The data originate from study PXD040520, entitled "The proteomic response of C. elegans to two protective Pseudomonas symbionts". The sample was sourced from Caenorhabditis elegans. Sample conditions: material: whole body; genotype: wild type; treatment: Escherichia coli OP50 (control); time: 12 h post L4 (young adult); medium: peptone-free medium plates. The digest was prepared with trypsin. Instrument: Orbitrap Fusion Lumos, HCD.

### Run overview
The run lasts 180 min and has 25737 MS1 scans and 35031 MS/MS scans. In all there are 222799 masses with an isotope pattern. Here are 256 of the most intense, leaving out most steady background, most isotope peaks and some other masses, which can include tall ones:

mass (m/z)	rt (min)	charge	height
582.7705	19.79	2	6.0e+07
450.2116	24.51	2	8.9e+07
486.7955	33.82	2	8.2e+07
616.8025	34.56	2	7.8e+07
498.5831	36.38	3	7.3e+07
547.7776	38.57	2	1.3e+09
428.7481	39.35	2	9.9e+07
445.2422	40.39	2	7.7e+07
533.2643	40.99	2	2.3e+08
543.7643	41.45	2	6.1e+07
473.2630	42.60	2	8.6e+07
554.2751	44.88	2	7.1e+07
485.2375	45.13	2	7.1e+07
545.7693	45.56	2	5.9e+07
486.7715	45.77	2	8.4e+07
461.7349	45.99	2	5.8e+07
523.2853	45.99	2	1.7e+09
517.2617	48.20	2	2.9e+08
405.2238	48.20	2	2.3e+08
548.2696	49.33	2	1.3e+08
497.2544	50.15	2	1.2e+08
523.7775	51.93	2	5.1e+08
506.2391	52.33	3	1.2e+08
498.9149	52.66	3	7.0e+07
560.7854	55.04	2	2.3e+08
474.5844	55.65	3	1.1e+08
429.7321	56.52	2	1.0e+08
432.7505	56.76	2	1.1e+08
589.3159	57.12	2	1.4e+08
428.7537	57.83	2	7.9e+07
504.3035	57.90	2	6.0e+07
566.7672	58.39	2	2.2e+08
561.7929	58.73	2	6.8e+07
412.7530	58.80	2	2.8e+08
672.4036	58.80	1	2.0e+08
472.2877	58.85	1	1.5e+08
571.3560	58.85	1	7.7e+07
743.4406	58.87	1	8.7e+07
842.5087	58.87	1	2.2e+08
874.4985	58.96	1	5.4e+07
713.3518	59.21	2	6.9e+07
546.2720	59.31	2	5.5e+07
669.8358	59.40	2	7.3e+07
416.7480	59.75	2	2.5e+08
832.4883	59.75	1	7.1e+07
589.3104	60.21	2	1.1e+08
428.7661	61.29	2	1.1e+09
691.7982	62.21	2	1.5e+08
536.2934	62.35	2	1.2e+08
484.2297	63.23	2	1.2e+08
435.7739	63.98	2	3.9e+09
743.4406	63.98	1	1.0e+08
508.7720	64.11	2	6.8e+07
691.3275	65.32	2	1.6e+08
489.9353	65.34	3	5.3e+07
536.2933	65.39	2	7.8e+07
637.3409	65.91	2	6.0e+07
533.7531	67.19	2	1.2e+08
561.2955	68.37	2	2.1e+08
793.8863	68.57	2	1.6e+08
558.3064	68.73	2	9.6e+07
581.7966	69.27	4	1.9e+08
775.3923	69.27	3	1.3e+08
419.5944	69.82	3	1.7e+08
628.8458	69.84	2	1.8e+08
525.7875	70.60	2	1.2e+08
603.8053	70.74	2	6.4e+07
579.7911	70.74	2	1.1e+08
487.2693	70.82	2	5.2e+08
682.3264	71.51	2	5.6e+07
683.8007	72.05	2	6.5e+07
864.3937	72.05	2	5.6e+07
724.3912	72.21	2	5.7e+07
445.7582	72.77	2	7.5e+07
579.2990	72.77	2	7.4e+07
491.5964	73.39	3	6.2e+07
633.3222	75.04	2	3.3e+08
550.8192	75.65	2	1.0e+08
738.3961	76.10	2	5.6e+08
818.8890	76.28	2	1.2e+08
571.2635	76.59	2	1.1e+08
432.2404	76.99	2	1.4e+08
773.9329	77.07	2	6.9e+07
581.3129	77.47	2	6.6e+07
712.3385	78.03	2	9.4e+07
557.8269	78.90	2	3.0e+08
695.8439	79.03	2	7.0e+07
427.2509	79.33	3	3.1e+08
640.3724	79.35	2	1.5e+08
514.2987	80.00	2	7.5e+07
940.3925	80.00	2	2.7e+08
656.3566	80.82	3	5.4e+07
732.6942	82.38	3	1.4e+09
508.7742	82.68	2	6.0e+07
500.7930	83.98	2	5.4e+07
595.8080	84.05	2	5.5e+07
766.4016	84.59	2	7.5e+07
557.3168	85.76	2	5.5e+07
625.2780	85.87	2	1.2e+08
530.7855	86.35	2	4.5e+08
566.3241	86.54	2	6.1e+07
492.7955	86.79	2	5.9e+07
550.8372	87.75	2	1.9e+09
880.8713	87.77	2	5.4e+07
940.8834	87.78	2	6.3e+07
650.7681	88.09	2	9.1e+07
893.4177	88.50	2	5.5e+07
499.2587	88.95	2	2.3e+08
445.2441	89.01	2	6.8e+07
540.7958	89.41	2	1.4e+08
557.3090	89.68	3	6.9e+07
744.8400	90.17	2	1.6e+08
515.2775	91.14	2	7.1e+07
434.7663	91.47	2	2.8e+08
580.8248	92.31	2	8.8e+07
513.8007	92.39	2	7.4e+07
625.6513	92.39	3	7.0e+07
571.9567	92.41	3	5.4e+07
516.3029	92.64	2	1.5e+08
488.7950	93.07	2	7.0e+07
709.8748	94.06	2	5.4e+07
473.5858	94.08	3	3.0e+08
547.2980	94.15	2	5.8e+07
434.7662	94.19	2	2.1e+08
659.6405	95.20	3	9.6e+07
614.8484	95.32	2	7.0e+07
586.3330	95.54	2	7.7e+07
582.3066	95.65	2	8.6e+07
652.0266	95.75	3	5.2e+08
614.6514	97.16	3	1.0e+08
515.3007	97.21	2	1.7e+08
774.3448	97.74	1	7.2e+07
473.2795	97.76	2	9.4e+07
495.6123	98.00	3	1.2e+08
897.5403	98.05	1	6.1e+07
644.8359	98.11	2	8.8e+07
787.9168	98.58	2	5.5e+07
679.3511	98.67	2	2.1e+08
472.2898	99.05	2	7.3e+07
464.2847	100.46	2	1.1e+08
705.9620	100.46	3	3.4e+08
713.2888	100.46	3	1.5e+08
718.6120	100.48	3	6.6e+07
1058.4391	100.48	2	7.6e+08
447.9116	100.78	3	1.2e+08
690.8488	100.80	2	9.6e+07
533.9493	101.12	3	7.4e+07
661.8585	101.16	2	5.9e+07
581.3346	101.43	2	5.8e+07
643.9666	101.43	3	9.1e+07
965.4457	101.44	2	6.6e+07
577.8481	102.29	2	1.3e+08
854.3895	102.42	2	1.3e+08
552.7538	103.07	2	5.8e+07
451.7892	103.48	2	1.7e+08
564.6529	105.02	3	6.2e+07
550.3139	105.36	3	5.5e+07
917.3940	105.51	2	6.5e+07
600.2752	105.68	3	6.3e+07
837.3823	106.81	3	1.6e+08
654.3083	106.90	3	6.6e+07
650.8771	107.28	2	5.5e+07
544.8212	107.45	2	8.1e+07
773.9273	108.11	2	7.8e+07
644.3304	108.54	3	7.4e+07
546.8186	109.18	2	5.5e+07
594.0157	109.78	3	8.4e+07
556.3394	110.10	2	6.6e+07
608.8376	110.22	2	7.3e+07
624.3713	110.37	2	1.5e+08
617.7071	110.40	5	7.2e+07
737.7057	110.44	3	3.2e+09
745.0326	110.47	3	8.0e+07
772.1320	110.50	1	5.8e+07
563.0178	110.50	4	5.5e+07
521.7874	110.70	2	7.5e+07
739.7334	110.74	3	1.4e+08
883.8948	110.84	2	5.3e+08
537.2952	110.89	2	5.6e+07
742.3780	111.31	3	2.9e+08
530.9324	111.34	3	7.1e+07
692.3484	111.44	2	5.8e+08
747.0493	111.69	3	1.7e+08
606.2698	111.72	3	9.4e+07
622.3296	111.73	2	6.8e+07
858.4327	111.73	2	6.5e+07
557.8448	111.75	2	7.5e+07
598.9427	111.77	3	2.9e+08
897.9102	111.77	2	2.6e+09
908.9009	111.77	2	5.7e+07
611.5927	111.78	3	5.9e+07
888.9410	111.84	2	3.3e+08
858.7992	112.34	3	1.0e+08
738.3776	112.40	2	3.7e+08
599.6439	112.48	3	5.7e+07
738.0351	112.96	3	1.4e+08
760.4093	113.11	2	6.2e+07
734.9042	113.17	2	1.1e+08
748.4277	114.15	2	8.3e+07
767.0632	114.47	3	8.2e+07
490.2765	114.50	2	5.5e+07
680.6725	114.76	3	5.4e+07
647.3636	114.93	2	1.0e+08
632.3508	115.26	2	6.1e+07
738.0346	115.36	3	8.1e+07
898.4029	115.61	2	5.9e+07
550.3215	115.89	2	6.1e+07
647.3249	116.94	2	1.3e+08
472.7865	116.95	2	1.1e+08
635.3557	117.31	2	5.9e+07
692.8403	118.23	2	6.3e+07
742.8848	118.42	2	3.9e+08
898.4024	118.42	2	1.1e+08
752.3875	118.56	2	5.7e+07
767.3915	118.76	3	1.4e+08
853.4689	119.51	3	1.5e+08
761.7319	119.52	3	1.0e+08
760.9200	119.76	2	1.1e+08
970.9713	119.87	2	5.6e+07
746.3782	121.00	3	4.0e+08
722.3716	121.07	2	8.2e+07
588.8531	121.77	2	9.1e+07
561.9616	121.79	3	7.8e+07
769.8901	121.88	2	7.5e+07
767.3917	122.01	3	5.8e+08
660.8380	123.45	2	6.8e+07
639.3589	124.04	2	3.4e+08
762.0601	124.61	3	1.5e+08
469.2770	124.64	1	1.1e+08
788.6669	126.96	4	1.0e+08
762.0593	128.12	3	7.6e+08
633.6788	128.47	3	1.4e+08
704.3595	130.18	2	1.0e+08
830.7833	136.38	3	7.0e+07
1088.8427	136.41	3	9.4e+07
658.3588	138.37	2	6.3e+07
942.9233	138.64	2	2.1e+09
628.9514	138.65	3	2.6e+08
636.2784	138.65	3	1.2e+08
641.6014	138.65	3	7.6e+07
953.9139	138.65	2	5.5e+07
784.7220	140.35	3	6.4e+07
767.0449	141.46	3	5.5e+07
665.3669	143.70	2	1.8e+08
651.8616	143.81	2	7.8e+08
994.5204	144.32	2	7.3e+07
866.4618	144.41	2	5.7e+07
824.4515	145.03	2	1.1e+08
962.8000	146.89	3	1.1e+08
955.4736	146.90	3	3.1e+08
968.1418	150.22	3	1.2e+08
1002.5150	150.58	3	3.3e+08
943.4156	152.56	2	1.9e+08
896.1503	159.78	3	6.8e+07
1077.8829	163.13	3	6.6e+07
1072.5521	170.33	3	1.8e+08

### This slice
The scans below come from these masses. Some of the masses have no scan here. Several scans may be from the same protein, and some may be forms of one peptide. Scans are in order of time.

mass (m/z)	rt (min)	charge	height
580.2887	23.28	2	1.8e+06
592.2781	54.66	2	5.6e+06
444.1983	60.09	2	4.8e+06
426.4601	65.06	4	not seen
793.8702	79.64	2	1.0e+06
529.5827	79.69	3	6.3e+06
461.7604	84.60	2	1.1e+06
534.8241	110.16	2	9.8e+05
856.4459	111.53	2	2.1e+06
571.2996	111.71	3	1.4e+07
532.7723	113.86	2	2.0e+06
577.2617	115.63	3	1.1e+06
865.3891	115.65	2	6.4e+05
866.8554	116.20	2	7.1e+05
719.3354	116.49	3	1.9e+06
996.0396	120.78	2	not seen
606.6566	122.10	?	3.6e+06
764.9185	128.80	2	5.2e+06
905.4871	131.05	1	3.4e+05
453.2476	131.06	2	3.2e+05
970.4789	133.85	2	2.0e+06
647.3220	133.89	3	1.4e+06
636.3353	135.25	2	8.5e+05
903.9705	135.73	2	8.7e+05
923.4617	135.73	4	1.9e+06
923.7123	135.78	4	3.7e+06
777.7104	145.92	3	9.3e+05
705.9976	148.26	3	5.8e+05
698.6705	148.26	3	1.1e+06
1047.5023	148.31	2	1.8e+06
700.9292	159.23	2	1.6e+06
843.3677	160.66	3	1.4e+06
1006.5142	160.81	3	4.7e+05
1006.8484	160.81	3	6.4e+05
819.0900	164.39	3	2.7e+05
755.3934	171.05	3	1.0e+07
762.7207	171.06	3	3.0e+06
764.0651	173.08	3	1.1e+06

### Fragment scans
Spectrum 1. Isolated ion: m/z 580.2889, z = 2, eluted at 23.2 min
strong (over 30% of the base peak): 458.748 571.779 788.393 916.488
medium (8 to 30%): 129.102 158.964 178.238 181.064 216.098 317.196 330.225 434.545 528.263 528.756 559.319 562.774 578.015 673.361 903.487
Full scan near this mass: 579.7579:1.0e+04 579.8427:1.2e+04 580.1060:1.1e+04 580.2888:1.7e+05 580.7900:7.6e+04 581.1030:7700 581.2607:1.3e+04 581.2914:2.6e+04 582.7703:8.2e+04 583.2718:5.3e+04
Fragment assignments: y3 +AAR 317.196, y5 +LE 559.319, y6 +N 673.361, y7 +D 788.393, y8 +K 916.488, y8^2+ 458.748, a2 216.098, p-NH3^2+ 571.779
Possible identities: {"NEKDNLEAAR": "99%"}

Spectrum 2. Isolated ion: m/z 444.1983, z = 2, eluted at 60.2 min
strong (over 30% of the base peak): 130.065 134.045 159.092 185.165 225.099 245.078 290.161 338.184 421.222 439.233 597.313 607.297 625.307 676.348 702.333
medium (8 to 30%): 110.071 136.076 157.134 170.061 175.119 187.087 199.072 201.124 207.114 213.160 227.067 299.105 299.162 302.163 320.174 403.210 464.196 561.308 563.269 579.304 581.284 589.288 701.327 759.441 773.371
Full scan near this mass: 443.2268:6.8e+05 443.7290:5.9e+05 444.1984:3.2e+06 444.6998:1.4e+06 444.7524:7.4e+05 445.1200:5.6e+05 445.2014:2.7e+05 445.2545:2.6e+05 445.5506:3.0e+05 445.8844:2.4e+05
Fragment assignments: y1 +D 134.045, b2 +HS 225.099, b3 +L 338.184, b4 +T 439.233, b5 +W 625.307, y2-H2O 245.078, b3-H2O 320.174, b4-H2O 421.222, b5-H2O 607.297, a5 597.313, internal SL 201.124, imm H 110.071, imm W 159.092
Possible identities: {"HSLTWED": "95%"}

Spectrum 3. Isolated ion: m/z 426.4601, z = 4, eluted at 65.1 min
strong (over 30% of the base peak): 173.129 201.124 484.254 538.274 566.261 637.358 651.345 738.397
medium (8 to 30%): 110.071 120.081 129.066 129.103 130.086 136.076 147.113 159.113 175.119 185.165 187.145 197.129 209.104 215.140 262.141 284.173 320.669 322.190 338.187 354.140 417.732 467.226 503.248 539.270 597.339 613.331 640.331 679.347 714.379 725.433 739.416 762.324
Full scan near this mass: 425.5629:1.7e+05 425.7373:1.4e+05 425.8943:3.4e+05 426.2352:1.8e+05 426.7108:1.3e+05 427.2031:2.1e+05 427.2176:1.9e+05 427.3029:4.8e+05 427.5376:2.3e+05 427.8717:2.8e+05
Fragment assignments: y1 +K 147.113, y5 613.331, y6 +T 714.379, b2 +GA 129.066, y1-H2O 129.103, y1-NH3 130.086, imm H 110.071, imm F 120.081, imm Y 136.076
Possible identities: {"GAGAHGYFEVTHDITK": "90%"}
Likely also present: AHIEDLLAEHK [z=3] - b2 209.104, y2 284.173, b3 322.190, y4 484.254, b5 566.261, y5 597.339

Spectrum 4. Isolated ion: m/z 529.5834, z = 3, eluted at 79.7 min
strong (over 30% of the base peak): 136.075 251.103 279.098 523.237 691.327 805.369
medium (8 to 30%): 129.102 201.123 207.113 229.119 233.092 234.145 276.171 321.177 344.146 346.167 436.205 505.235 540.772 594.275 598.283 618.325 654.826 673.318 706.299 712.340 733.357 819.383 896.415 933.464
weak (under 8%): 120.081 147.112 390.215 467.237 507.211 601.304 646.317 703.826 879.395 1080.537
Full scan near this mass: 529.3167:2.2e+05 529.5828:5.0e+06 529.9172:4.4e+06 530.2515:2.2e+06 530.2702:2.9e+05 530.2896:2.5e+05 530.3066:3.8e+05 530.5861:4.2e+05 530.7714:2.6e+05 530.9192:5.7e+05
Fragment assignments: y1 +K 147.112, y2 +S 234.145, y3 +S 321.177, y4 +D 436.205, y5 +S 523.237, y6 +A 594.275, y7 +P 691.327, y7^2+ 346.167, y8 +N 805.369, y9 +K 933.464, y9^2+ 467.237, y10 +F 1080.537, y10^2+ 540.772, y11^2+ +D 598.283, y12^2+ +L 654.826, y13^2+ +D 712.340, b2 +YD 279.098, b4 +LD 507.211, b7 +FKN 896.415, y1-H2O 129.102, y7-H2O 673.318, y12-NH3^2+ 646.317, y13-NH3^2+ 703.826, b7-NH3 879.395, a2 251.103, internal DL-CO 201.123, internal DL 229.119, internal FK 276.171, internal DLD 344.146, internal FKN 390.215, imm F 120.081, imm Y 136.075
Possible identities: {"YDLDFKNPASDSSK": "99%"}

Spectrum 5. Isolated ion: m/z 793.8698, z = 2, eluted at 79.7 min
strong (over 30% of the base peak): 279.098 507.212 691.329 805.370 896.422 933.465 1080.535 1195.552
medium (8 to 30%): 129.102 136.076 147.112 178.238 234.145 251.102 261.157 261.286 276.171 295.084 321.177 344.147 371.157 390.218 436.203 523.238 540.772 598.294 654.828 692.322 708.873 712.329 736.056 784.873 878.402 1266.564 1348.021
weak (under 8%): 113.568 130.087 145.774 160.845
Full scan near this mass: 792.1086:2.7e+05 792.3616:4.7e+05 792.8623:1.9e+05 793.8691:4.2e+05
Same neutral mass as scan 4, at another charge and at about the same time. Shared peaks include that scan's y7, y8, y9, y10, y10^2+, y11^2+, y12^2+ and y13^2+.
Fragment assignments: y1 +K 147.112, y2 +S 234.145, y3 +S 321.177, y4 +D 436.203, y5 +S 523.238, y7 +PA 691.329, y8 +N 805.370, y9 +K 933.465, y10 +F 1080.535, y10^2+ 540.772, y11 +D 1195.552, y11^2+ 598.294, y12^2+ +L 654.828, y13^2+ +D 712.329, b2 +YD 279.098, b4 +LD 507.212, b7 +FKN 896.422, b11 1266.564, y1-H2O 129.102, y1-NH3 130.087, b7-H2O 878.402, a2 251.102, p-H2O^2+ 784.873, internal FK 276.171, internal DLD 344.147, internal PASD 371.157, imm Y 136.076
Possible identities: {"YDLDFKNPASDSSK": "99%"}

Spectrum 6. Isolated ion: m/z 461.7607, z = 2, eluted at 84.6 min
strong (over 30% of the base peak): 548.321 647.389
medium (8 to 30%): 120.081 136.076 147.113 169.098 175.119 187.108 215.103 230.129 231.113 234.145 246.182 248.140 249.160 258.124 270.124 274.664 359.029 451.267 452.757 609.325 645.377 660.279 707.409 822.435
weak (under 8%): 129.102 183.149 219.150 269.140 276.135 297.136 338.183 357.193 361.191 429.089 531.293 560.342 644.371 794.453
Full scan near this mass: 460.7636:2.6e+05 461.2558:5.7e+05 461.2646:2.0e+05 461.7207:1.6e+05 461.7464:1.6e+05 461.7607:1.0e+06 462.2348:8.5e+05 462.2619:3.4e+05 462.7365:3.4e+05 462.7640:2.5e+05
Fragment assignments: y1 +R 175.119, y2 +Y 338.183, y3 +L 451.267, y4 +P 548.321, y4^2+ 274.664, y5 +V 647.389, y6 +F 794.453, b2 +QF 276.135, y4-NH3 531.293, b2-H2O 258.124, b3-H2O 357.193, a2 248.140, p-H2O^2+ 452.757, imm F 120.081, imm Y 136.076
Possible identities: {"QFVPLYR": "99%"}

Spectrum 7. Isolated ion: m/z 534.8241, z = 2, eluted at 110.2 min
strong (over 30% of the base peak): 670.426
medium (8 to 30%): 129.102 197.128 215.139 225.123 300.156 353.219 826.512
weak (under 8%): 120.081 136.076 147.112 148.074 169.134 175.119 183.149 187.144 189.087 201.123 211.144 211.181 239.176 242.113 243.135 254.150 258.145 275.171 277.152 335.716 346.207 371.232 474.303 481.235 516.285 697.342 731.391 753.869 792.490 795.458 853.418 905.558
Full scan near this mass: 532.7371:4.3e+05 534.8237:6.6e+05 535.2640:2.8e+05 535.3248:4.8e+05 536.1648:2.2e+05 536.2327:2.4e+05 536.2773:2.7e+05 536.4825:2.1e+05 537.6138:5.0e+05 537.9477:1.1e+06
Fragment assignments: y1 +R 175.119, y4 +LSV 474.303, y6 +PV 670.426, y6^2+ 335.716, y8 +GV 826.512, b2 +EL 243.135, b3 +G 300.156, b8 795.458, b2-H2O 225.123, a2 215.139, internal VP-CO 169.134, internal VP 197.128, internal LS 201.123, internal GVP 254.150, internal GVPV 353.219
Possible identities: {"ELGVPVLSVR": "99%"}

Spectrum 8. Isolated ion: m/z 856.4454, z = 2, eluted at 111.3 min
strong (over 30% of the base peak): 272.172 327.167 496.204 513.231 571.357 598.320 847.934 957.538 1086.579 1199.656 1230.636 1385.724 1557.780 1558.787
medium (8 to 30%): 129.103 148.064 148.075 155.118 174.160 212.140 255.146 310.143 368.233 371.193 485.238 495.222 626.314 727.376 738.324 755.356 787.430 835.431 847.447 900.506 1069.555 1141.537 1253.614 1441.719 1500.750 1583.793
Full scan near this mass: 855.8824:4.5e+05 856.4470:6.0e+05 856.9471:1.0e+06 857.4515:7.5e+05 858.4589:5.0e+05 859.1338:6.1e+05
Fragment assignments: y2 +PR 272.172, y5 +SVL 571.357, y7 +TD 787.430, y8 +L 900.506, y9 +G 957.538, y10 +E 1086.579, y11 +I 1199.656, y13 +GE 1385.724, y14 +D 1500.750, y15 +G 1557.780, b1 +[Delta:H(2)C(2)]-K 155.118, b2 +G 212.140, b3 +D 327.167, b5 +GE 513.231, b6 +I 626.314, b7 +E 755.356, b11 1141.537, y2-NH3 255.146, y3-NH3 368.233, y10-NH3 1069.555, b3-NH3 310.143, b5-H2O 495.222, b5-NH3 496.204, b7-NH3 738.324, a5 485.238, a6 598.320, p-H2O^2+ 847.447, p-NH3^2+ 847.934, y15 isotope 1558.787
Possible identities: {"[Delta:H(2)C(2)]-KGDGEIEGLTDSVLPR": "90%"}

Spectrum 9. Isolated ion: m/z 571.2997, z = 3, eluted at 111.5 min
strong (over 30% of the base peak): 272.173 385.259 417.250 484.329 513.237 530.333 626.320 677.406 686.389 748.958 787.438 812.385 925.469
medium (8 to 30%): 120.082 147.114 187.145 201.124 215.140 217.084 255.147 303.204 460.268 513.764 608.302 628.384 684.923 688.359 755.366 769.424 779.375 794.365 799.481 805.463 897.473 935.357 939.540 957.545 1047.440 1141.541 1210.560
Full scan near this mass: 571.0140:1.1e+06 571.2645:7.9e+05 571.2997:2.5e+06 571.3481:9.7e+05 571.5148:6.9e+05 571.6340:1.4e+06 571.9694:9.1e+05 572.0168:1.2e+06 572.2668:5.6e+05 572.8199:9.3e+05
Same neutral mass as scan 8, at another charge and at about the same time. The peaks in common include that scan's b5, b6, b7, b11, y2, y7 and y9.
Fragment assignments: y2 +PR 272.173, y3 +L 385.259, y4 +V 484.329, y6 +DS 686.389, y7 +T 787.438, y9 +GL 957.545, b5 513.237, b6 +I 626.320, b7 +E 755.366, b8 +G 812.385, b9 +L 925.469, b10^2+ +T 513.764, b11 +D 1141.541, y2-NH3 255.147, y7-H2O 769.424, y9-H2O 939.540, b12-H2O 1210.560, a9 897.473, internal LT-CO 187.145, internal LT 215.140, internal TD 217.084
Possible identities: {"[Delta:H(2)C(2)]-KGDGEIEGLTDSVLPR": "60%", "other": "40%"}

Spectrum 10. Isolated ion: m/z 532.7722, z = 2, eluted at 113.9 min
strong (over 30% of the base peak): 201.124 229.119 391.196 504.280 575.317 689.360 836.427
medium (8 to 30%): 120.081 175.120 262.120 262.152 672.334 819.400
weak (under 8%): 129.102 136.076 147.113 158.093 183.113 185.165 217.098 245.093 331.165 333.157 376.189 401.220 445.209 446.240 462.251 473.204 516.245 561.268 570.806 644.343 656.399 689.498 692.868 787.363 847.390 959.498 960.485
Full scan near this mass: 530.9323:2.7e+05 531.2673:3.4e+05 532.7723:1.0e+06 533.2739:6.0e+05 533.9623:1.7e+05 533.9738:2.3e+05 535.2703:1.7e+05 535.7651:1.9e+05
Fragment assignments: y1 +R 175.120, y2 +S 262.152, y3 +E 391.196, y4 +I 504.280, y5 +A 575.317, y6 +N 689.360, y7 +F 836.427, b2 +DL 229.119, b3 +F 376.189, b5 +NA 561.268, y1-NH3 158.093, y6-NH3 672.334, y7-NH3 819.400, b4-NH3 473.204, a2 201.124, internal FN 262.120, internal FNA 333.157, internal LFNA 446.240, imm F 120.081
Possible identities: {"DLFNAIESR": "99%"}

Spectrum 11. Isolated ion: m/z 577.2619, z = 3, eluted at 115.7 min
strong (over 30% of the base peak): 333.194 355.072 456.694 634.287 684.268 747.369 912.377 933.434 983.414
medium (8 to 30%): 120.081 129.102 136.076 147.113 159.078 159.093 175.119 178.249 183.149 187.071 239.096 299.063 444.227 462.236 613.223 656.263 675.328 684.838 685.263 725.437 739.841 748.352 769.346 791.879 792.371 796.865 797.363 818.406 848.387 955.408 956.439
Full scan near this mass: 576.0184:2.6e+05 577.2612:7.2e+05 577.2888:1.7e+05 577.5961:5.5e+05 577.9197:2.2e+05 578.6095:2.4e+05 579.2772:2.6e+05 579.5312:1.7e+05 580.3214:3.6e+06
Fragment assignments: y1 +K 147.113, y2 +W 333.194, y3 +E 462.236, y5 +GD 634.287, y6 +L 747.369, y7 +A 818.406, y8 +D 933.434, y13^2+ 748.352, y14^2+ +S 791.879, b5 613.223, b6 +A 684.268, b8 +ID 912.377, b9 +A 983.414, y1-H2O 129.102, y3-H2O 444.227, y12-H2O^2+ 675.328, y13-NH3^2+ 739.841, internal DA-CO 159.078, internal DA 187.071, imm W 159.093
Possible identities: {"M[Oxidation]SQEVAIDALGDEWK, carrying a sodium ion in place of a proton (+21.982 Da) at an undetermined site": "90%"}

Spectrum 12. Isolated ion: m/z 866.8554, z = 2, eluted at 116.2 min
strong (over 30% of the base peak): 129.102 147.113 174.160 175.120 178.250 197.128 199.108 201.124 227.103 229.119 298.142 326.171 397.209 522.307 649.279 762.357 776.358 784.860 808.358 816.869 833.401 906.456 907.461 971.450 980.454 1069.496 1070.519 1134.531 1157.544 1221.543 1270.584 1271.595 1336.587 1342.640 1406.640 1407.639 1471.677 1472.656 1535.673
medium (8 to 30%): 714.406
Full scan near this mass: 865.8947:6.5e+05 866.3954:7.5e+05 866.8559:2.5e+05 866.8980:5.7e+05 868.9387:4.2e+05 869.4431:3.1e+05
Fragment assignments: y1 +K 147.113, y6 649.279, y7 +L 762.357, y8 +A 833.401, b2 +DI 229.119, y1-H2O 129.102, a2 201.124
Possible identities: {"DIDDFM[Oxidation]M[Oxidation]ALDGSENK": "90%"}

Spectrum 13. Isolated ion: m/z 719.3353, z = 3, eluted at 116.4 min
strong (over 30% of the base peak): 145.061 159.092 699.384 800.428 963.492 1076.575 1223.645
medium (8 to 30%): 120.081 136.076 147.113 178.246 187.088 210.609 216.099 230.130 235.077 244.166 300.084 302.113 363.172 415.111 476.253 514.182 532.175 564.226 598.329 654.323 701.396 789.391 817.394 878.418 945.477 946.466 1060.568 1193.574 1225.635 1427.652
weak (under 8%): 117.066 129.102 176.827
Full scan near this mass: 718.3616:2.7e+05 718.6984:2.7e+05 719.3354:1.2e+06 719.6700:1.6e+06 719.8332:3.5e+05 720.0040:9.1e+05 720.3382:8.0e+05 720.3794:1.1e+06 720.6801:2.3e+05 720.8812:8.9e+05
Fragment assignments: y1 +K 147.113, y5 598.329, y6 +T 699.384, y7 +T 800.428, y8 +Y 963.492, y9 +L 1076.575, y10 +F 1223.645, b2 +SG 145.061, b3 +A 216.099, y1-H2O 129.102, y8-H2O 945.477, y8-NH3 946.466, a2 117.066, internal WD 302.113, imm F 120.081, imm Y 136.076, imm W 159.092
Possible identities: {"SGAWDDDSVFLYTTSNHIK": "99%"}

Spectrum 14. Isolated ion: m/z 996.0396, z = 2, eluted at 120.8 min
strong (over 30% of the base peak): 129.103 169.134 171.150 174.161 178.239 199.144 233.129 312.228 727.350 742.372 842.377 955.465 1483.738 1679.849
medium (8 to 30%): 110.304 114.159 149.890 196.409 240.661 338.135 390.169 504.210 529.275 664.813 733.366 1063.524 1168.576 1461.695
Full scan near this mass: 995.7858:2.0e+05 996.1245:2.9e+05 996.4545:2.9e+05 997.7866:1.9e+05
Fragment assignments: y8 727.350, y9 +N[Deamidated] 842.377, y10 +I 955.465, y12 +NV 1168.576, y15 +PAF 1483.738, y15^2+ 742.372, y17 +PV 1679.849, b2 +VV 199.144, b3 +L 312.228, y1-H2O 129.103, y15-H2O^2+ 733.366, a2 171.150, internal PAFNV 529.275
Possible identities: {"VVLPVPAFNVIN[Deamidated]GGSHAGNK": "90%"}

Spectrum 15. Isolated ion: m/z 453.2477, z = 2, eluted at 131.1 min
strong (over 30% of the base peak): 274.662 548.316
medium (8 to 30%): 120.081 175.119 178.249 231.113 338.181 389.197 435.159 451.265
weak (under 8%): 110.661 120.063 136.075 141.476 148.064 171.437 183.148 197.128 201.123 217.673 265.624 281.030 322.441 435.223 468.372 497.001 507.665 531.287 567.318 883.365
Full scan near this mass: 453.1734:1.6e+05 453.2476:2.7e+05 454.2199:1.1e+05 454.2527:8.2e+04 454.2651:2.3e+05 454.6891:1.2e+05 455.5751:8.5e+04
Against scan 6, this peptide measures about 17.03 Da lighter. The peaks in common include that scan's y1, y2, y3, y4 and y4^2+.
Fragment assignments: y1 +R 175.119, y2 +Y 338.181, y3 +L 451.265, y4 +P 548.316, y4^2+ 274.662, y4-NH3 531.287, a2 231.113, internal VP 197.128, imm F 120.081, imm Y 136.075
Possible identities: {"[Gln->pyro-Glu]-QFVPLYR": "98%"}

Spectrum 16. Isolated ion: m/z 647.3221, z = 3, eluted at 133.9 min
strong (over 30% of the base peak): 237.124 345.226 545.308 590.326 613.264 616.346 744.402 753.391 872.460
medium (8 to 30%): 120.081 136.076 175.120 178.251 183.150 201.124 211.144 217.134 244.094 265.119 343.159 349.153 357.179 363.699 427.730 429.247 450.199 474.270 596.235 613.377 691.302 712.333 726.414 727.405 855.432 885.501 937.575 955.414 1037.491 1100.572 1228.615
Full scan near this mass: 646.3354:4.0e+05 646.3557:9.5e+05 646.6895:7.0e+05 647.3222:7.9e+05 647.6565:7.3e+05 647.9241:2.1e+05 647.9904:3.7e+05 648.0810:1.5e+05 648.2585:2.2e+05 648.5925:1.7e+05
Fragment assignments: y1 +R 175.120, y3 +GL 345.226, y4 +E 474.270, y5 +A 545.308, y6 +A 616.346, y7 +Q 744.402, y8 +Q 872.460, y10 +DI 1100.572, b2 +TY 265.119, b4 +AN 450.199, b5 +Y 613.264, b6 +V 712.333, b8 +QD 955.414, y7-H2O^2+ 363.699, y8-NH3 855.432, y8-H2O^2+ 427.730, b5-NH3 596.235, a2 237.124, internal QD 244.094, internal YAN 349.153, internal QDI 357.179, imm Y 136.076
Possible identities: {"TYANYVQDIQQAAEGLR": "99%"}

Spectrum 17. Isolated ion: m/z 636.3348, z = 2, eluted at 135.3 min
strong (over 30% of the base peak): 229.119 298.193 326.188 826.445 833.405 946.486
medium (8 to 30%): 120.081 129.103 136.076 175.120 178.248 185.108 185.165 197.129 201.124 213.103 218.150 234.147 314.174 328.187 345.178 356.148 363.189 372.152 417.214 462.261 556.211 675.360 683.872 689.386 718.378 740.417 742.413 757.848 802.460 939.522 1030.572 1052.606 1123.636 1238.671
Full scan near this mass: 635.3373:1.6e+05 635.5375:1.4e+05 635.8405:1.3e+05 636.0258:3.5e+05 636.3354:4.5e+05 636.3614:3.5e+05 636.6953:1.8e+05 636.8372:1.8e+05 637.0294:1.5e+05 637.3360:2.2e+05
Fragment assignments: nothing assigned
Possible identities: no confident match
Some peaks fit a peptide that may have been co-isolated: IDVVIQDALIHLQETAK [z=3] - y2 218.150, b2 229.119, b3 328.187, y6 689.386, y7 826.445, y8 939.522, y9 1052.606, y11 1238.671

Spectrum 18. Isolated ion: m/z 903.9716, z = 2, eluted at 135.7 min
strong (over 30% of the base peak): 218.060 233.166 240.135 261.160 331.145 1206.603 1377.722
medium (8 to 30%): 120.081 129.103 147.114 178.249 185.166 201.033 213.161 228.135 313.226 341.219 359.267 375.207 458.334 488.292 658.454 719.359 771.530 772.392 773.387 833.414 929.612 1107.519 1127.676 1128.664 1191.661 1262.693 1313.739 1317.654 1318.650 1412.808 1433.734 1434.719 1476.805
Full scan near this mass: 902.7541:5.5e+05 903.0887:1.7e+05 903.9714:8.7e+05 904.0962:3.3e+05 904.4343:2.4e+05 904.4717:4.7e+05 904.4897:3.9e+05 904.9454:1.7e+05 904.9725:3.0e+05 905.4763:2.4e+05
Fragment assignments: y1 +K 147.114, y3 +IV 359.267, y4 +V 458.334, y6 +SL 658.454, y7 +L 771.530, y9 +SA 929.612, y11 +N[Deamidated]M[Oxidation] 1191.661, y12 +A 1262.693, y13 +D 1377.722, y14 +V 1476.805, b2 +GC[Carbamidomethyl] 218.060, b3 +I 331.145, y1-H2O 129.103, y11-CH4SO 1127.676, y13-CH4SO 1313.739, y14-CH4SO 1412.808
Possible identities: {"GC[Carbamidomethyl]IVDAN[Deamidated]M[Oxidation]SALSLVIVK": "99%"}

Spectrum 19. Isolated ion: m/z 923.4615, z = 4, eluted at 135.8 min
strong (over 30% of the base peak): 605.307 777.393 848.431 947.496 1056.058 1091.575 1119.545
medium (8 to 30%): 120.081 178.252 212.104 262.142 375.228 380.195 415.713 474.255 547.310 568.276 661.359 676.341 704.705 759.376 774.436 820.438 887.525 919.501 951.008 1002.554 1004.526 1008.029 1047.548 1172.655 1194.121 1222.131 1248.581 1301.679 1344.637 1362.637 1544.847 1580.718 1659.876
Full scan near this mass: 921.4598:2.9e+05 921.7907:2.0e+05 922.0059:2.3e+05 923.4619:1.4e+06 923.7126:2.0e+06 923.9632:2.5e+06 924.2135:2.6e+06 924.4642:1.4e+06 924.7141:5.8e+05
Fragment assignments: y2 +DK 262.142, y3 +I 375.228, y5 +TA 547.310, y6 +N 661.359, y7 +L 774.436, y8 +L 887.525, y9 +D 1002.554, y11 +GL 1172.655, y12 +E 1301.679, y19^2+ 1056.058, y20^2+ +A 1091.575, y23^2+ +GGF 1222.131, b5 605.307, b6 +A 676.341, b7 +T 777.393, b8 +A 848.431, b9 +V 947.496, b9^2+ 474.255, b10 +G 1004.526, b11 +D 1119.545, b12 +E 1248.581, b14 +GG 1362.637, b16 +FA 1580.718, y19-NH3^2+ 1047.548, b7-H2O 759.376, b7-H2O^2+ 380.195, b8-H2O^2+ 415.713, b14-H2O 1344.637, a8 820.438, a9 919.501, internal PN 212.104, internal PNIQD 568.276, imm F 120.081
Possible identities: {"RYGLDATAVGDEGGFAPNIQDNKEGLDLLNTAIDK": "99%"}

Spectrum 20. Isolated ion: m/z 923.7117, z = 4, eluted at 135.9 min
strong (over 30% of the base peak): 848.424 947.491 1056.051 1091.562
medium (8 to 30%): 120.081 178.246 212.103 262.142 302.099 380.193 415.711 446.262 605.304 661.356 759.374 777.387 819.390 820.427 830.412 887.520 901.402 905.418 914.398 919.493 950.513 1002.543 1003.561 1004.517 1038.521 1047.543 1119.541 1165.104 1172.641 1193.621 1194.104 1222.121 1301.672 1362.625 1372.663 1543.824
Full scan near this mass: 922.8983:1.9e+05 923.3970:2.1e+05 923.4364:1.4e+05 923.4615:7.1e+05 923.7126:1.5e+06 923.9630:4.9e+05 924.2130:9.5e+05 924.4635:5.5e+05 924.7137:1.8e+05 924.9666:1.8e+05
Fragment assignments: y2 +DK 262.142, y4 +AI 446.262, y6 +NT 661.356, y8 +LL 887.520, y9 +D 1002.543, y11 +GL 1172.641, y12 +E 1301.672, y14 +NK 1543.824, y17^2+ +IQD 950.513, y19^2+ +PN 1056.051, y20^2+ +A 1091.562, y21^2+ +F 1165.104, y22^2+ +G 1193.621, y23^2+ +G 1222.121, y26^2+ +GDE 1372.663, b5 605.304, b7 +AT 777.387, b8 +A 848.424, b9 +V 947.491, b10 +G 1004.517, b11 +D 1119.541, b14 +EGG 1362.625, y19-NH3^2+ 1047.543, b7-H2O 759.374, b7-H2O^2+ 380.193, b8-H2O 830.412, b8-H2O^2+ 415.711, a8 820.427, a9 919.493, internal PN 212.103, internal GDE 302.099, imm F 120.081
Possible identities: {"RYGLDATAVGDEGGFAPNIQDNKEGLDLLNTAIDK as its M+1 isotope": "99%"}

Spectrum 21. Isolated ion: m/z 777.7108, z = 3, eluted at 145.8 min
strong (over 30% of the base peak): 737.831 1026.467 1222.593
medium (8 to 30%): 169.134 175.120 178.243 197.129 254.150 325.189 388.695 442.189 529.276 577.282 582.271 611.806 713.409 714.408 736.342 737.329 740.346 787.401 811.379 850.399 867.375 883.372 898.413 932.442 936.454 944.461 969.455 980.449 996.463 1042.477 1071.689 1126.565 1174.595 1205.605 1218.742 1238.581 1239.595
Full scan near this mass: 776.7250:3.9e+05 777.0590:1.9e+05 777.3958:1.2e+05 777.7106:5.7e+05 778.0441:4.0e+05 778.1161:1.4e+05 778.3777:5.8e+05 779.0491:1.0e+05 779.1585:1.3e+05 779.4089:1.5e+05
Fragment assignments: y1 +R 175.120, y5 577.282, y7 +SF 811.379, y8 +S 898.413, y9 +A 969.455, y10 +G 1026.467, y12 +PV 1222.593, y12^2+ 611.806, y17^2+ 936.454, b6 736.342, b7 +M[Oxidation] 883.372, b8 +I 996.463, internal PV-CO 169.134, internal PV 197.129, internal PVG 254.150, internal PVGA 325.189
Possible identities: {"LAM[Oxidation]QEFM[Oxidation]ILPVGASSFAEAMR": "99%"}

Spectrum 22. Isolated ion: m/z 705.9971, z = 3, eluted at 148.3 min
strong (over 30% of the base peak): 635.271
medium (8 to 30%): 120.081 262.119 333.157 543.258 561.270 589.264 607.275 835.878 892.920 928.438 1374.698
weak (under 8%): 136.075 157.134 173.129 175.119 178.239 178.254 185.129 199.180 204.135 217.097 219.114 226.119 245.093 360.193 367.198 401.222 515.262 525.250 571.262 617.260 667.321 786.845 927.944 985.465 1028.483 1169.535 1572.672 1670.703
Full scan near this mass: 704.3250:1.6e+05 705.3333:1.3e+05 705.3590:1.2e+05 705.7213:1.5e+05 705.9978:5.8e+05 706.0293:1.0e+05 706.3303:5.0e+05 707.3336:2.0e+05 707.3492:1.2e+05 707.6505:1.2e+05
Fragment assignments: y2 +GK 204.135, y3 +Y 367.198, y5 +NW 667.321, y14^2+ 835.878, y16^2+ +AI 927.944, b2 +FN 262.119, b3 +A 333.157, b2-NH3 245.093, b11-H2O 1169.535, imm F 120.081, imm Y 136.075
Possible identities: {"FNAIVSDAEFAYVNWYGK and a sodium ion in place of a proton (+21.982 Da), position not fixed by the fragments": "40%", "other": "60%"}

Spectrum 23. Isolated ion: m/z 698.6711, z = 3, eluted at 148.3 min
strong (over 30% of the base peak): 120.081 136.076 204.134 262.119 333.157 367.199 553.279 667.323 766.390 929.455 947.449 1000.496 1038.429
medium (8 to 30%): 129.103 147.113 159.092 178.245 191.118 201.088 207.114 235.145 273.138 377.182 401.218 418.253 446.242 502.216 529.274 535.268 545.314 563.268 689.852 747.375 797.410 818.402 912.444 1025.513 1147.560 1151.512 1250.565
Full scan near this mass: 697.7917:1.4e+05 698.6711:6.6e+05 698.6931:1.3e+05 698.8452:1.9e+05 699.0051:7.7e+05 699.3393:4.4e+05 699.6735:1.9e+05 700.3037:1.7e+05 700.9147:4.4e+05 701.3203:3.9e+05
Fragment assignments: y1 +K 147.113, y2 +G 204.134, y3 +Y 367.199, y4 +W 553.279, y5 +N 667.323, y6 +V 766.390, y7 +Y 929.455, y8 +A 1000.496, y9 +F 1147.560, b2 +FN 262.119, b3 +A 333.157, b4 +I 446.242, b5 +V 545.314, b7 +SD 747.375, b8 +A 818.402, b9 +E 947.449, y1-H2O 129.103, y4-H2O 535.268, internal AE 201.088, internal YVN 377.182, imm F 120.081, imm Y 136.076, imm W 159.092
Possible identities: {"FNAIVSDAEFAYVNWYGK": "99%"}

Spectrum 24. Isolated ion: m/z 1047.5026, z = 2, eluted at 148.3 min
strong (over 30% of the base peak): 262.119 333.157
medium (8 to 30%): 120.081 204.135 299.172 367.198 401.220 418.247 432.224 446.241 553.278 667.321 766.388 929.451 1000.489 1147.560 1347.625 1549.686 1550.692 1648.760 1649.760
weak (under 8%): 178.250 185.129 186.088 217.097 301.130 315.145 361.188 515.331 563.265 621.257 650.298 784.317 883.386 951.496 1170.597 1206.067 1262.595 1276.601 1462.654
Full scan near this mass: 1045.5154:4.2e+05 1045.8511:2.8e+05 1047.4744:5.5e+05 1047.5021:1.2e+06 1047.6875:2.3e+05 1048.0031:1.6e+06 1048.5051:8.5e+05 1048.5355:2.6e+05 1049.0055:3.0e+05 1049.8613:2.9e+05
Same neutral mass as scan 23, at another charge and at about the same time. The peaks in common include scan 23's y2, y3, y4, y5, y6, y7, y8 and y9.
Fragment assignments: y2 +GK 204.135, y3 +Y 367.198, y4 +W 553.278, y5 +N 667.321, y6 +V 766.388, y7 +Y 929.451, y8 +A 1000.489, y9 +F 1147.560, y10 +E 1276.601, y12 +DA 1462.654, y13 +S 1549.686, y14 +V 1648.760, b2 +FN 262.119, b3 +A 333.157, b4 +I 446.241, y5-NH3 650.298, b3-H2O 315.145, a4 418.247, internal AI 185.129, internal NA 186.088, internal NAI 299.172, internal NW 301.130, internal YVNW 563.265, imm F 120.081, y13 isotope 1550.692, y14 isotope 1649.760
Possible identities: {"FNAIVSDAEFAYVNWYGK": "99%"}

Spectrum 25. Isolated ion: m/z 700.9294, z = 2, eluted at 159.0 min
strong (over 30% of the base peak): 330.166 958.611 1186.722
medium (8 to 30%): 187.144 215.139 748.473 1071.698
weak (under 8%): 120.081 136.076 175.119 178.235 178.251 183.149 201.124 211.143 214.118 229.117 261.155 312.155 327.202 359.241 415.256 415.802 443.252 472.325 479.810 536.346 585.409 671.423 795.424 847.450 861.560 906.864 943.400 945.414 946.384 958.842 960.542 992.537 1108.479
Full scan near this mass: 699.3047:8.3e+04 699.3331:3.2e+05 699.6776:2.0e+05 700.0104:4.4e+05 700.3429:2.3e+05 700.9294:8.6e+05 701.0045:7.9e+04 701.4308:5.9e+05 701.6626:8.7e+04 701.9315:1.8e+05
Fragment assignments: y1 +R 175.119, y3 +AI 359.241, y4 +L 472.325, y5 +I 585.409, y6 +Y 748.473, y7 +L 861.560, y8 +P 958.611, y8^2+ 479.810, y9 +L 1071.698, y9^2+ 536.346, y10 +D 1186.722, b2 +TL 215.139, b3 +D 330.166, b4 +L 443.252, b3-H2O 312.155, a2 187.144, a4 415.256, internal LP-CO 183.149, internal LD-CO 201.124, internal LP 211.143, internal LD 229.117, imm Y 136.076
Possible identities: {"TLDLPLYILAIR": "99%"}

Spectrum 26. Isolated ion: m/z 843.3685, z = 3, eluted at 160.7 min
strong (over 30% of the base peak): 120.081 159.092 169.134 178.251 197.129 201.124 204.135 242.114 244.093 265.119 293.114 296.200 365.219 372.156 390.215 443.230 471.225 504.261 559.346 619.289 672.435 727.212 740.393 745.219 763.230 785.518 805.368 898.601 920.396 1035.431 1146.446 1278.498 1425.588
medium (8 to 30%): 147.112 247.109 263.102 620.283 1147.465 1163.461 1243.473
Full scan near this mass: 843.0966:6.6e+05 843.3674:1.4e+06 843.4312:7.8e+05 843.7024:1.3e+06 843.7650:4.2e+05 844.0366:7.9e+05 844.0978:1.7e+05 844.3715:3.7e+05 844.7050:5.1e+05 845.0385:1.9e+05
Fragment assignments: y1 +K 147.112, y2 +G 204.135, y3 +W 390.215, y4 +N 504.261, y5 +D 619.289, y6 +W 805.368, y7 +D 920.396, y8 +D 1035.431, y9 +Q 1163.461, y10 +D 1278.498, y11 +F 1425.588, b2 +EY 293.114, y9-NH3 1146.446, b3-H2O 372.156, b4-H2O 471.225, a2 265.119, internal PV-CO 169.134, internal PV 197.129, internal SI 201.124, internal DQ 244.093, internal FD 263.102, internal PVV 296.200, imm F 120.081, imm W 159.092
Possible identities: {"EYPVVSIEDAFDQDDWDNWGK": "99%"}

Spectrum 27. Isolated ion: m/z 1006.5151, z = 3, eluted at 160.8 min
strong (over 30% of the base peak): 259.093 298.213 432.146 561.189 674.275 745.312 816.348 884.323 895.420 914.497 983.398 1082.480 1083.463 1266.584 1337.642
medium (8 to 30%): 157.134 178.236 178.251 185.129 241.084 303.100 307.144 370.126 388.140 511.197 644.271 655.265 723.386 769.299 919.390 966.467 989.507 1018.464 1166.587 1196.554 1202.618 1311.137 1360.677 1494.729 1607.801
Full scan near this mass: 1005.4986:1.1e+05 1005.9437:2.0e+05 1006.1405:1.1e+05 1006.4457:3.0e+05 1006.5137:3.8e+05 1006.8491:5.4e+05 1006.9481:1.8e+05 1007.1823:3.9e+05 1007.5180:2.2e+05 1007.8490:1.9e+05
Fragment assignments: y8 914.497, y10 +C[Carbamidomethyl]K 1202.618, y12 +YE 1494.729, y13 +L 1607.801, y16^2+ +IEQ 989.507, y21^2+ 1311.137, y22^2+ +V 1360.677, b2 +AL 185.129, b3 +I 298.213, a2 157.134
Possible identities: {"ALIVDVDQWIEQLYEC[Carbamidomethyl]KPLSENQVK": "90%"}

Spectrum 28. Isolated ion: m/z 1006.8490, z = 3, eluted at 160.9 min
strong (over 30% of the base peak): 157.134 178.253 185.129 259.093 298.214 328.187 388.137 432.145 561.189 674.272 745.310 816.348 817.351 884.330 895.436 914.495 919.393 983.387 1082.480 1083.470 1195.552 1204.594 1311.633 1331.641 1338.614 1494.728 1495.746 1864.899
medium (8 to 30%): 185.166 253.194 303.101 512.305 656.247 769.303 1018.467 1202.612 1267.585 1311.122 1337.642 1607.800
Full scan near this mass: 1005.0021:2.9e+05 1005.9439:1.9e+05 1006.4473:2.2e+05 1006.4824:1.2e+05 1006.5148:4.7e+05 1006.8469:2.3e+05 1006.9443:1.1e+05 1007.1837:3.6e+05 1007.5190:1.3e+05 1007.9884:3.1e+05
Fragment assignments: y8 914.495, y10 +C[Carbamidomethyl]K 1202.612, y11 +E 1331.641, y12 +Y 1494.728, y13 +L 1607.800, y15 +EQ 1864.899, y21^2+ 1311.122, b2 +AL 185.129, b3 +I 298.214, b5 +VD 512.305, y19-NH3^2+ 1195.552, a2 157.134, internal IVD 328.187, y21^2+ isotope 1311.633
Possible identities: {"ALIVDVDQWIEQLYEC[Carbamidomethyl]KPLSENQVK as its M+1 isotope": "90%"}

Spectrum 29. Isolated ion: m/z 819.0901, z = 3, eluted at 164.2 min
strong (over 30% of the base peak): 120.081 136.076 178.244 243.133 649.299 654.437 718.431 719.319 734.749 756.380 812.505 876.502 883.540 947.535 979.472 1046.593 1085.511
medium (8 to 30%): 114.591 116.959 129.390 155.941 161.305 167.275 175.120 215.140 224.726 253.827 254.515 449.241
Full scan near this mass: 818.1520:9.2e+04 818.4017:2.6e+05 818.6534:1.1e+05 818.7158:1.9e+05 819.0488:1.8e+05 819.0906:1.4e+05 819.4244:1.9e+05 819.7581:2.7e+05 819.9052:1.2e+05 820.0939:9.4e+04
Fragment assignments: y1 +R 175.120, y6 718.431, y8 +GT 876.502, y9 +A 947.535, b2 +LE 243.133, b7 756.380, b10 +VDD 1085.511, y8-CH4SO 812.505, y9-CH4SO 883.540, a2 215.140, imm F 120.081, imm Y 136.076
Possible identities: {"LENINTAVDDIFYAGTGM[Oxidation]LLLR": "90%"}

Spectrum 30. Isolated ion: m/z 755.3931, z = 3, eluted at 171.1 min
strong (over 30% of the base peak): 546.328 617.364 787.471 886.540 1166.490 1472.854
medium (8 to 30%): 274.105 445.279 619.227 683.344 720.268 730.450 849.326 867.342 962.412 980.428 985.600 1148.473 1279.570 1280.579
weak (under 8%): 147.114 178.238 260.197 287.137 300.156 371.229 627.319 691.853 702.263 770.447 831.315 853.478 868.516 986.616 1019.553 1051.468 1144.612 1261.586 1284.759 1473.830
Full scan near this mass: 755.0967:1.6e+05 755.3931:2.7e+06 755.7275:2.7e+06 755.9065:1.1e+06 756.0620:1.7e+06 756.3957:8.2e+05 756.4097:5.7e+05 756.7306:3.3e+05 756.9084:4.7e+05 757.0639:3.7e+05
Fragment assignments: y1 +K 147.114, y2 +I 260.197, y4 +GQ 445.279, y5 +T 546.328, y6 +A 617.364, y7 +L 730.450, y8 +G 787.471, y9 +V 886.540, y10 +V 985.600, y13 +ADL 1284.759, b3 +SGE 274.105, b6 +TED 619.227, b7 +T 720.268, b8 +F 867.342, b9 +I 980.428, b10 +A 1051.468, b11 +D 1166.490, b12 +L 1279.570, y3-NH3 371.229, y8-NH3 770.447, b7-H2O 702.263, b8-H2O 849.326, b9-H2O 962.412, b11-H2O 1148.473, internal TGQ 287.137, internal IAD 300.156, b12 isotope 1280.579
Possible identities: {"SGETEDTFIADLVVGLATGQIK": "99%"}

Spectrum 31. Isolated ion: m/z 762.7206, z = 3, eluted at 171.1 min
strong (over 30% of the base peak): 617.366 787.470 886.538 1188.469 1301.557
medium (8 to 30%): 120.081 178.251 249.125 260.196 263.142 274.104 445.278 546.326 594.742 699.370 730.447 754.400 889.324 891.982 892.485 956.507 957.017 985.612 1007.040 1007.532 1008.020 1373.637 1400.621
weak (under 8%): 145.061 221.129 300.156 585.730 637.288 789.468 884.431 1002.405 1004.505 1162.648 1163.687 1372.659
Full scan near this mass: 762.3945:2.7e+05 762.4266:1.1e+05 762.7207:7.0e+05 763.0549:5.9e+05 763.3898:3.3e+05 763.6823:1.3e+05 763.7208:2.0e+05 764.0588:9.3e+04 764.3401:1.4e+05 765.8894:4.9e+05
Relative to scan 30, this peptide measures about 21.98 Da heavier. The peaks in common include that scan's y2, y4, y5, y6, y7, y8, y9 and y10. Moved by the same mass: that scan's b8 to 889.324, b9 to 1002.405, b11 to 1188.469, b12 to 1301.557.
Fragment assignments: y2 +IK 260.196, y4 +GQ 445.278, y5 +T 546.326, y6 +A 617.366, y7 +L 730.447, y8 +G 787.470, y9 +V 886.538, y10 +V 985.612, y17^2+ 891.982, y18^2+ +E 956.507, y19^2+ +T 1007.040, b2 +SG 145.061, b3 +E 274.104, b8 889.324, b9 +I 1002.405, b11 +AD 1188.469, b12 +L 1301.557, b13 +V 1400.621, internal TF-CO 221.129, internal TF 249.125, internal IAD 300.156, imm F 120.081, y17^2+ isotope 892.485
Possible identities: {"SGETEDTFIADLVVGLATGQIK with a sodium ion in place of a proton (+21.982 Da) (unlocalised)": "90%"}

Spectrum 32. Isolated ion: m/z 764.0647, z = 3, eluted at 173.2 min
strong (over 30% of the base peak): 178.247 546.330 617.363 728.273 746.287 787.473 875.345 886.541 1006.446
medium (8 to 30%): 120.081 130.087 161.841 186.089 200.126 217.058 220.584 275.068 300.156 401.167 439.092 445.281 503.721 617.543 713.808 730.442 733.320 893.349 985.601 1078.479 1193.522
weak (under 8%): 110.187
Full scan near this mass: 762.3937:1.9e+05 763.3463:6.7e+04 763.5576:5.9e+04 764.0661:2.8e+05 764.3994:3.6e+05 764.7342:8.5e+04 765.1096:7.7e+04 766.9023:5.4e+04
Relative to scan 30, the neutral mass is about 26.01 Da heavier. Recurring here: that scan's y4, y5, y6, y7, y8, y9 and y10. Shifted by that mass: that scan's b7 to 746.287, b8 to 893.349, b9 to 1006.446.
Fragment assignments: y4 445.281, y5 +T 546.330, y6 +A 617.363, y7 +L 730.442, y8 +G 787.473, y9 +V 886.541, y10 +V 985.601, b4 401.167, b7 +EDT 746.287, b8 +F 893.349, b9 +I 1006.446, y1-NH3 130.087, b7-H2O 728.273, b8-H2O 875.345, internal GQ 186.089, internal IAD 300.156, imm F 120.081
Possible identities: {"[Delta:H(2)C(2)]-SGETEDTFIADLVVGLATGQIK": "80%", "other": "20%"}

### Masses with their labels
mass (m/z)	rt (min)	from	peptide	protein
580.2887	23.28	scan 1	NEKDNLEAAR	grl-16
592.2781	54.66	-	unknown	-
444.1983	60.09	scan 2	HSLTWED	grl-16
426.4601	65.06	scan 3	GAGAHGYFEVTHDITK	ctl-1
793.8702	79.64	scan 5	YDLDFKNPASDSSK	enol-1
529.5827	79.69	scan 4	YDLDFKNPASDSSK	enol-1
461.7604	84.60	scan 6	QFVPLYR	copa-1
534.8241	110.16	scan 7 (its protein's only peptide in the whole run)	ELGVPVLSVR	riok-1 (rests on one peptide)
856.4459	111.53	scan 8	[Delta:H(2)C(2)]-KGDGEIEGLTDSVLPR	rps-6
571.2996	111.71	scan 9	[Delta:H(2)C(2)]-KGDGEIEGLTDSVLPR (uncertain)	rps-6, if the peptide is right
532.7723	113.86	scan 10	DLFNAIESR	ctl-1
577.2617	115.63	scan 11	M[Oxidation]SQEVAIDALGDEWK, carrying a sodium ion in place of a proton (+21.982 Da) at an undetermined site	rps-6
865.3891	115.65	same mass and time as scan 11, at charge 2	M[Oxidation]SQEVAIDALGDEWK, carrying a sodium ion in place of a proton (+21.982 Da) at an undetermined site	rps-6
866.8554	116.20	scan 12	DIDDFM[Oxidation]M[Oxidation]ALDGSENK	enol-1
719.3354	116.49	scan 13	SGAWDDDSVFLYTTSNHIK	copa-1
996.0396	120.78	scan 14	VVLPVPAFNVIN[Deamidated]GGSHAGNK	enol-1
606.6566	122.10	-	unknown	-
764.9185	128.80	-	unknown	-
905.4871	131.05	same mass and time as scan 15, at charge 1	[Gln->pyro-Glu]-QFVPLYR	copa-1
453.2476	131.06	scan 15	[Gln->pyro-Glu]-QFVPLYR	copa-1
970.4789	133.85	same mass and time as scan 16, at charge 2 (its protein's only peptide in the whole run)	TYANYVQDIQQAAEGLR	MFS domain-containing protein (Q9XW39) (rests on one peptide)
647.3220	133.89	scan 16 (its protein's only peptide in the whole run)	TYANYVQDIQQAAEGLR	MFS domain-containing protein (Q9XW39) (rests on one peptide)
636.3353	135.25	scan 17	unknown	-
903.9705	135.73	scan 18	GC[Carbamidomethyl]IVDAN[Deamidated]M[Oxidation]SALSLVIVK	rps-6
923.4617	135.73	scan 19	RYGLDATAVGDEGGFAPNIQDNKEGLDLLNTAIDK	enol-1
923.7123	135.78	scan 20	RYGLDATAVGDEGGFAPNIQDNKEGLDLLNTAIDK as its M+1 isotope	enol-1
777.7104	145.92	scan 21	LAM[Oxidation]QEFM[Oxidation]ILPVGASSFAEAMR	enol-1
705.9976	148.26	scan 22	FNAIVSDAEFAYVNWYGK plus a sodium ion in place of a proton (+21.982 Da), site not determined (only a guess)	grl-16, if the peptide is right
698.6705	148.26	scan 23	FNAIVSDAEFAYVNWYGK	grl-16
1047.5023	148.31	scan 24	FNAIVSDAEFAYVNWYGK	grl-16
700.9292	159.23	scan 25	TLDLPLYILAIR	copa-1
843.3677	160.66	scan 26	EYPVVSIEDAFDQDDWDNWGK	enol-1
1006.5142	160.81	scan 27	ALIVDVDQWIEQLYEC[Carbamidomethyl]KPLSENQVK	let-92
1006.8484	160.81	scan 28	ALIVDVDQWIEQLYEC[Carbamidomethyl]KPLSENQVK as its M+1 isotope	let-92
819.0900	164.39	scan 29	LENINTAVDDIFYAGTGM[Oxidation]LLLR	copa-1
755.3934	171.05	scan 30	SGETEDTFIADLVVGLATGQIK	enol-1
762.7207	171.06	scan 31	SGETEDTFIADLVVGLATGQIK, carrying a sodium ion in place of a proton (+21.982 Da) at an undetermined site	enol-1
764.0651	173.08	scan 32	[Delta:H(2)C(2)]-SGETEDTFIADLVVGLATGQIK (uncertain)	enol-1, if the peptide is right

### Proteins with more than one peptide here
- Scans 1, 2, 23 and 24: 3 peptides of Ground-like domain-containing protein (grl-16, H2L083). These scans cover residues 396-405, 419-436 and 447-453 of its 453 residues. Scan 22 may belong here too.
- Scans 3 and 10: 2 peptides of Catalase-2 (ctl-1, O61235). These scans cover residues 74-89 and 260-268 of its 497 residues.
- Scans 4, 5, 12, 14, 19, 20, 21, 26, 30 and 31: 7 peptides of Enolase (enol-1, Q27527). These scans cover residues 89-103, 143-183, 199-233, 257-270, 287-307 and 374-395 of its 434 residues. Scan 32 may belong here too.
- Scans 6, 13, 15, 25 and 29: 4 peptides of Coatomer subunit alpha (copa-1, Q9N4H7). These scans cover residues 450-471, 536-554, 567-578 and 1181-1187 of its 1232 residues.
- Scans 8, 11 and 18: 3 peptides of Small ribosomal subunit protein eS6 (rps-6, Q9NEN6). These scans cover residues 32-46 and 99-131 of its 246 residues. Scan 9 may belong here too.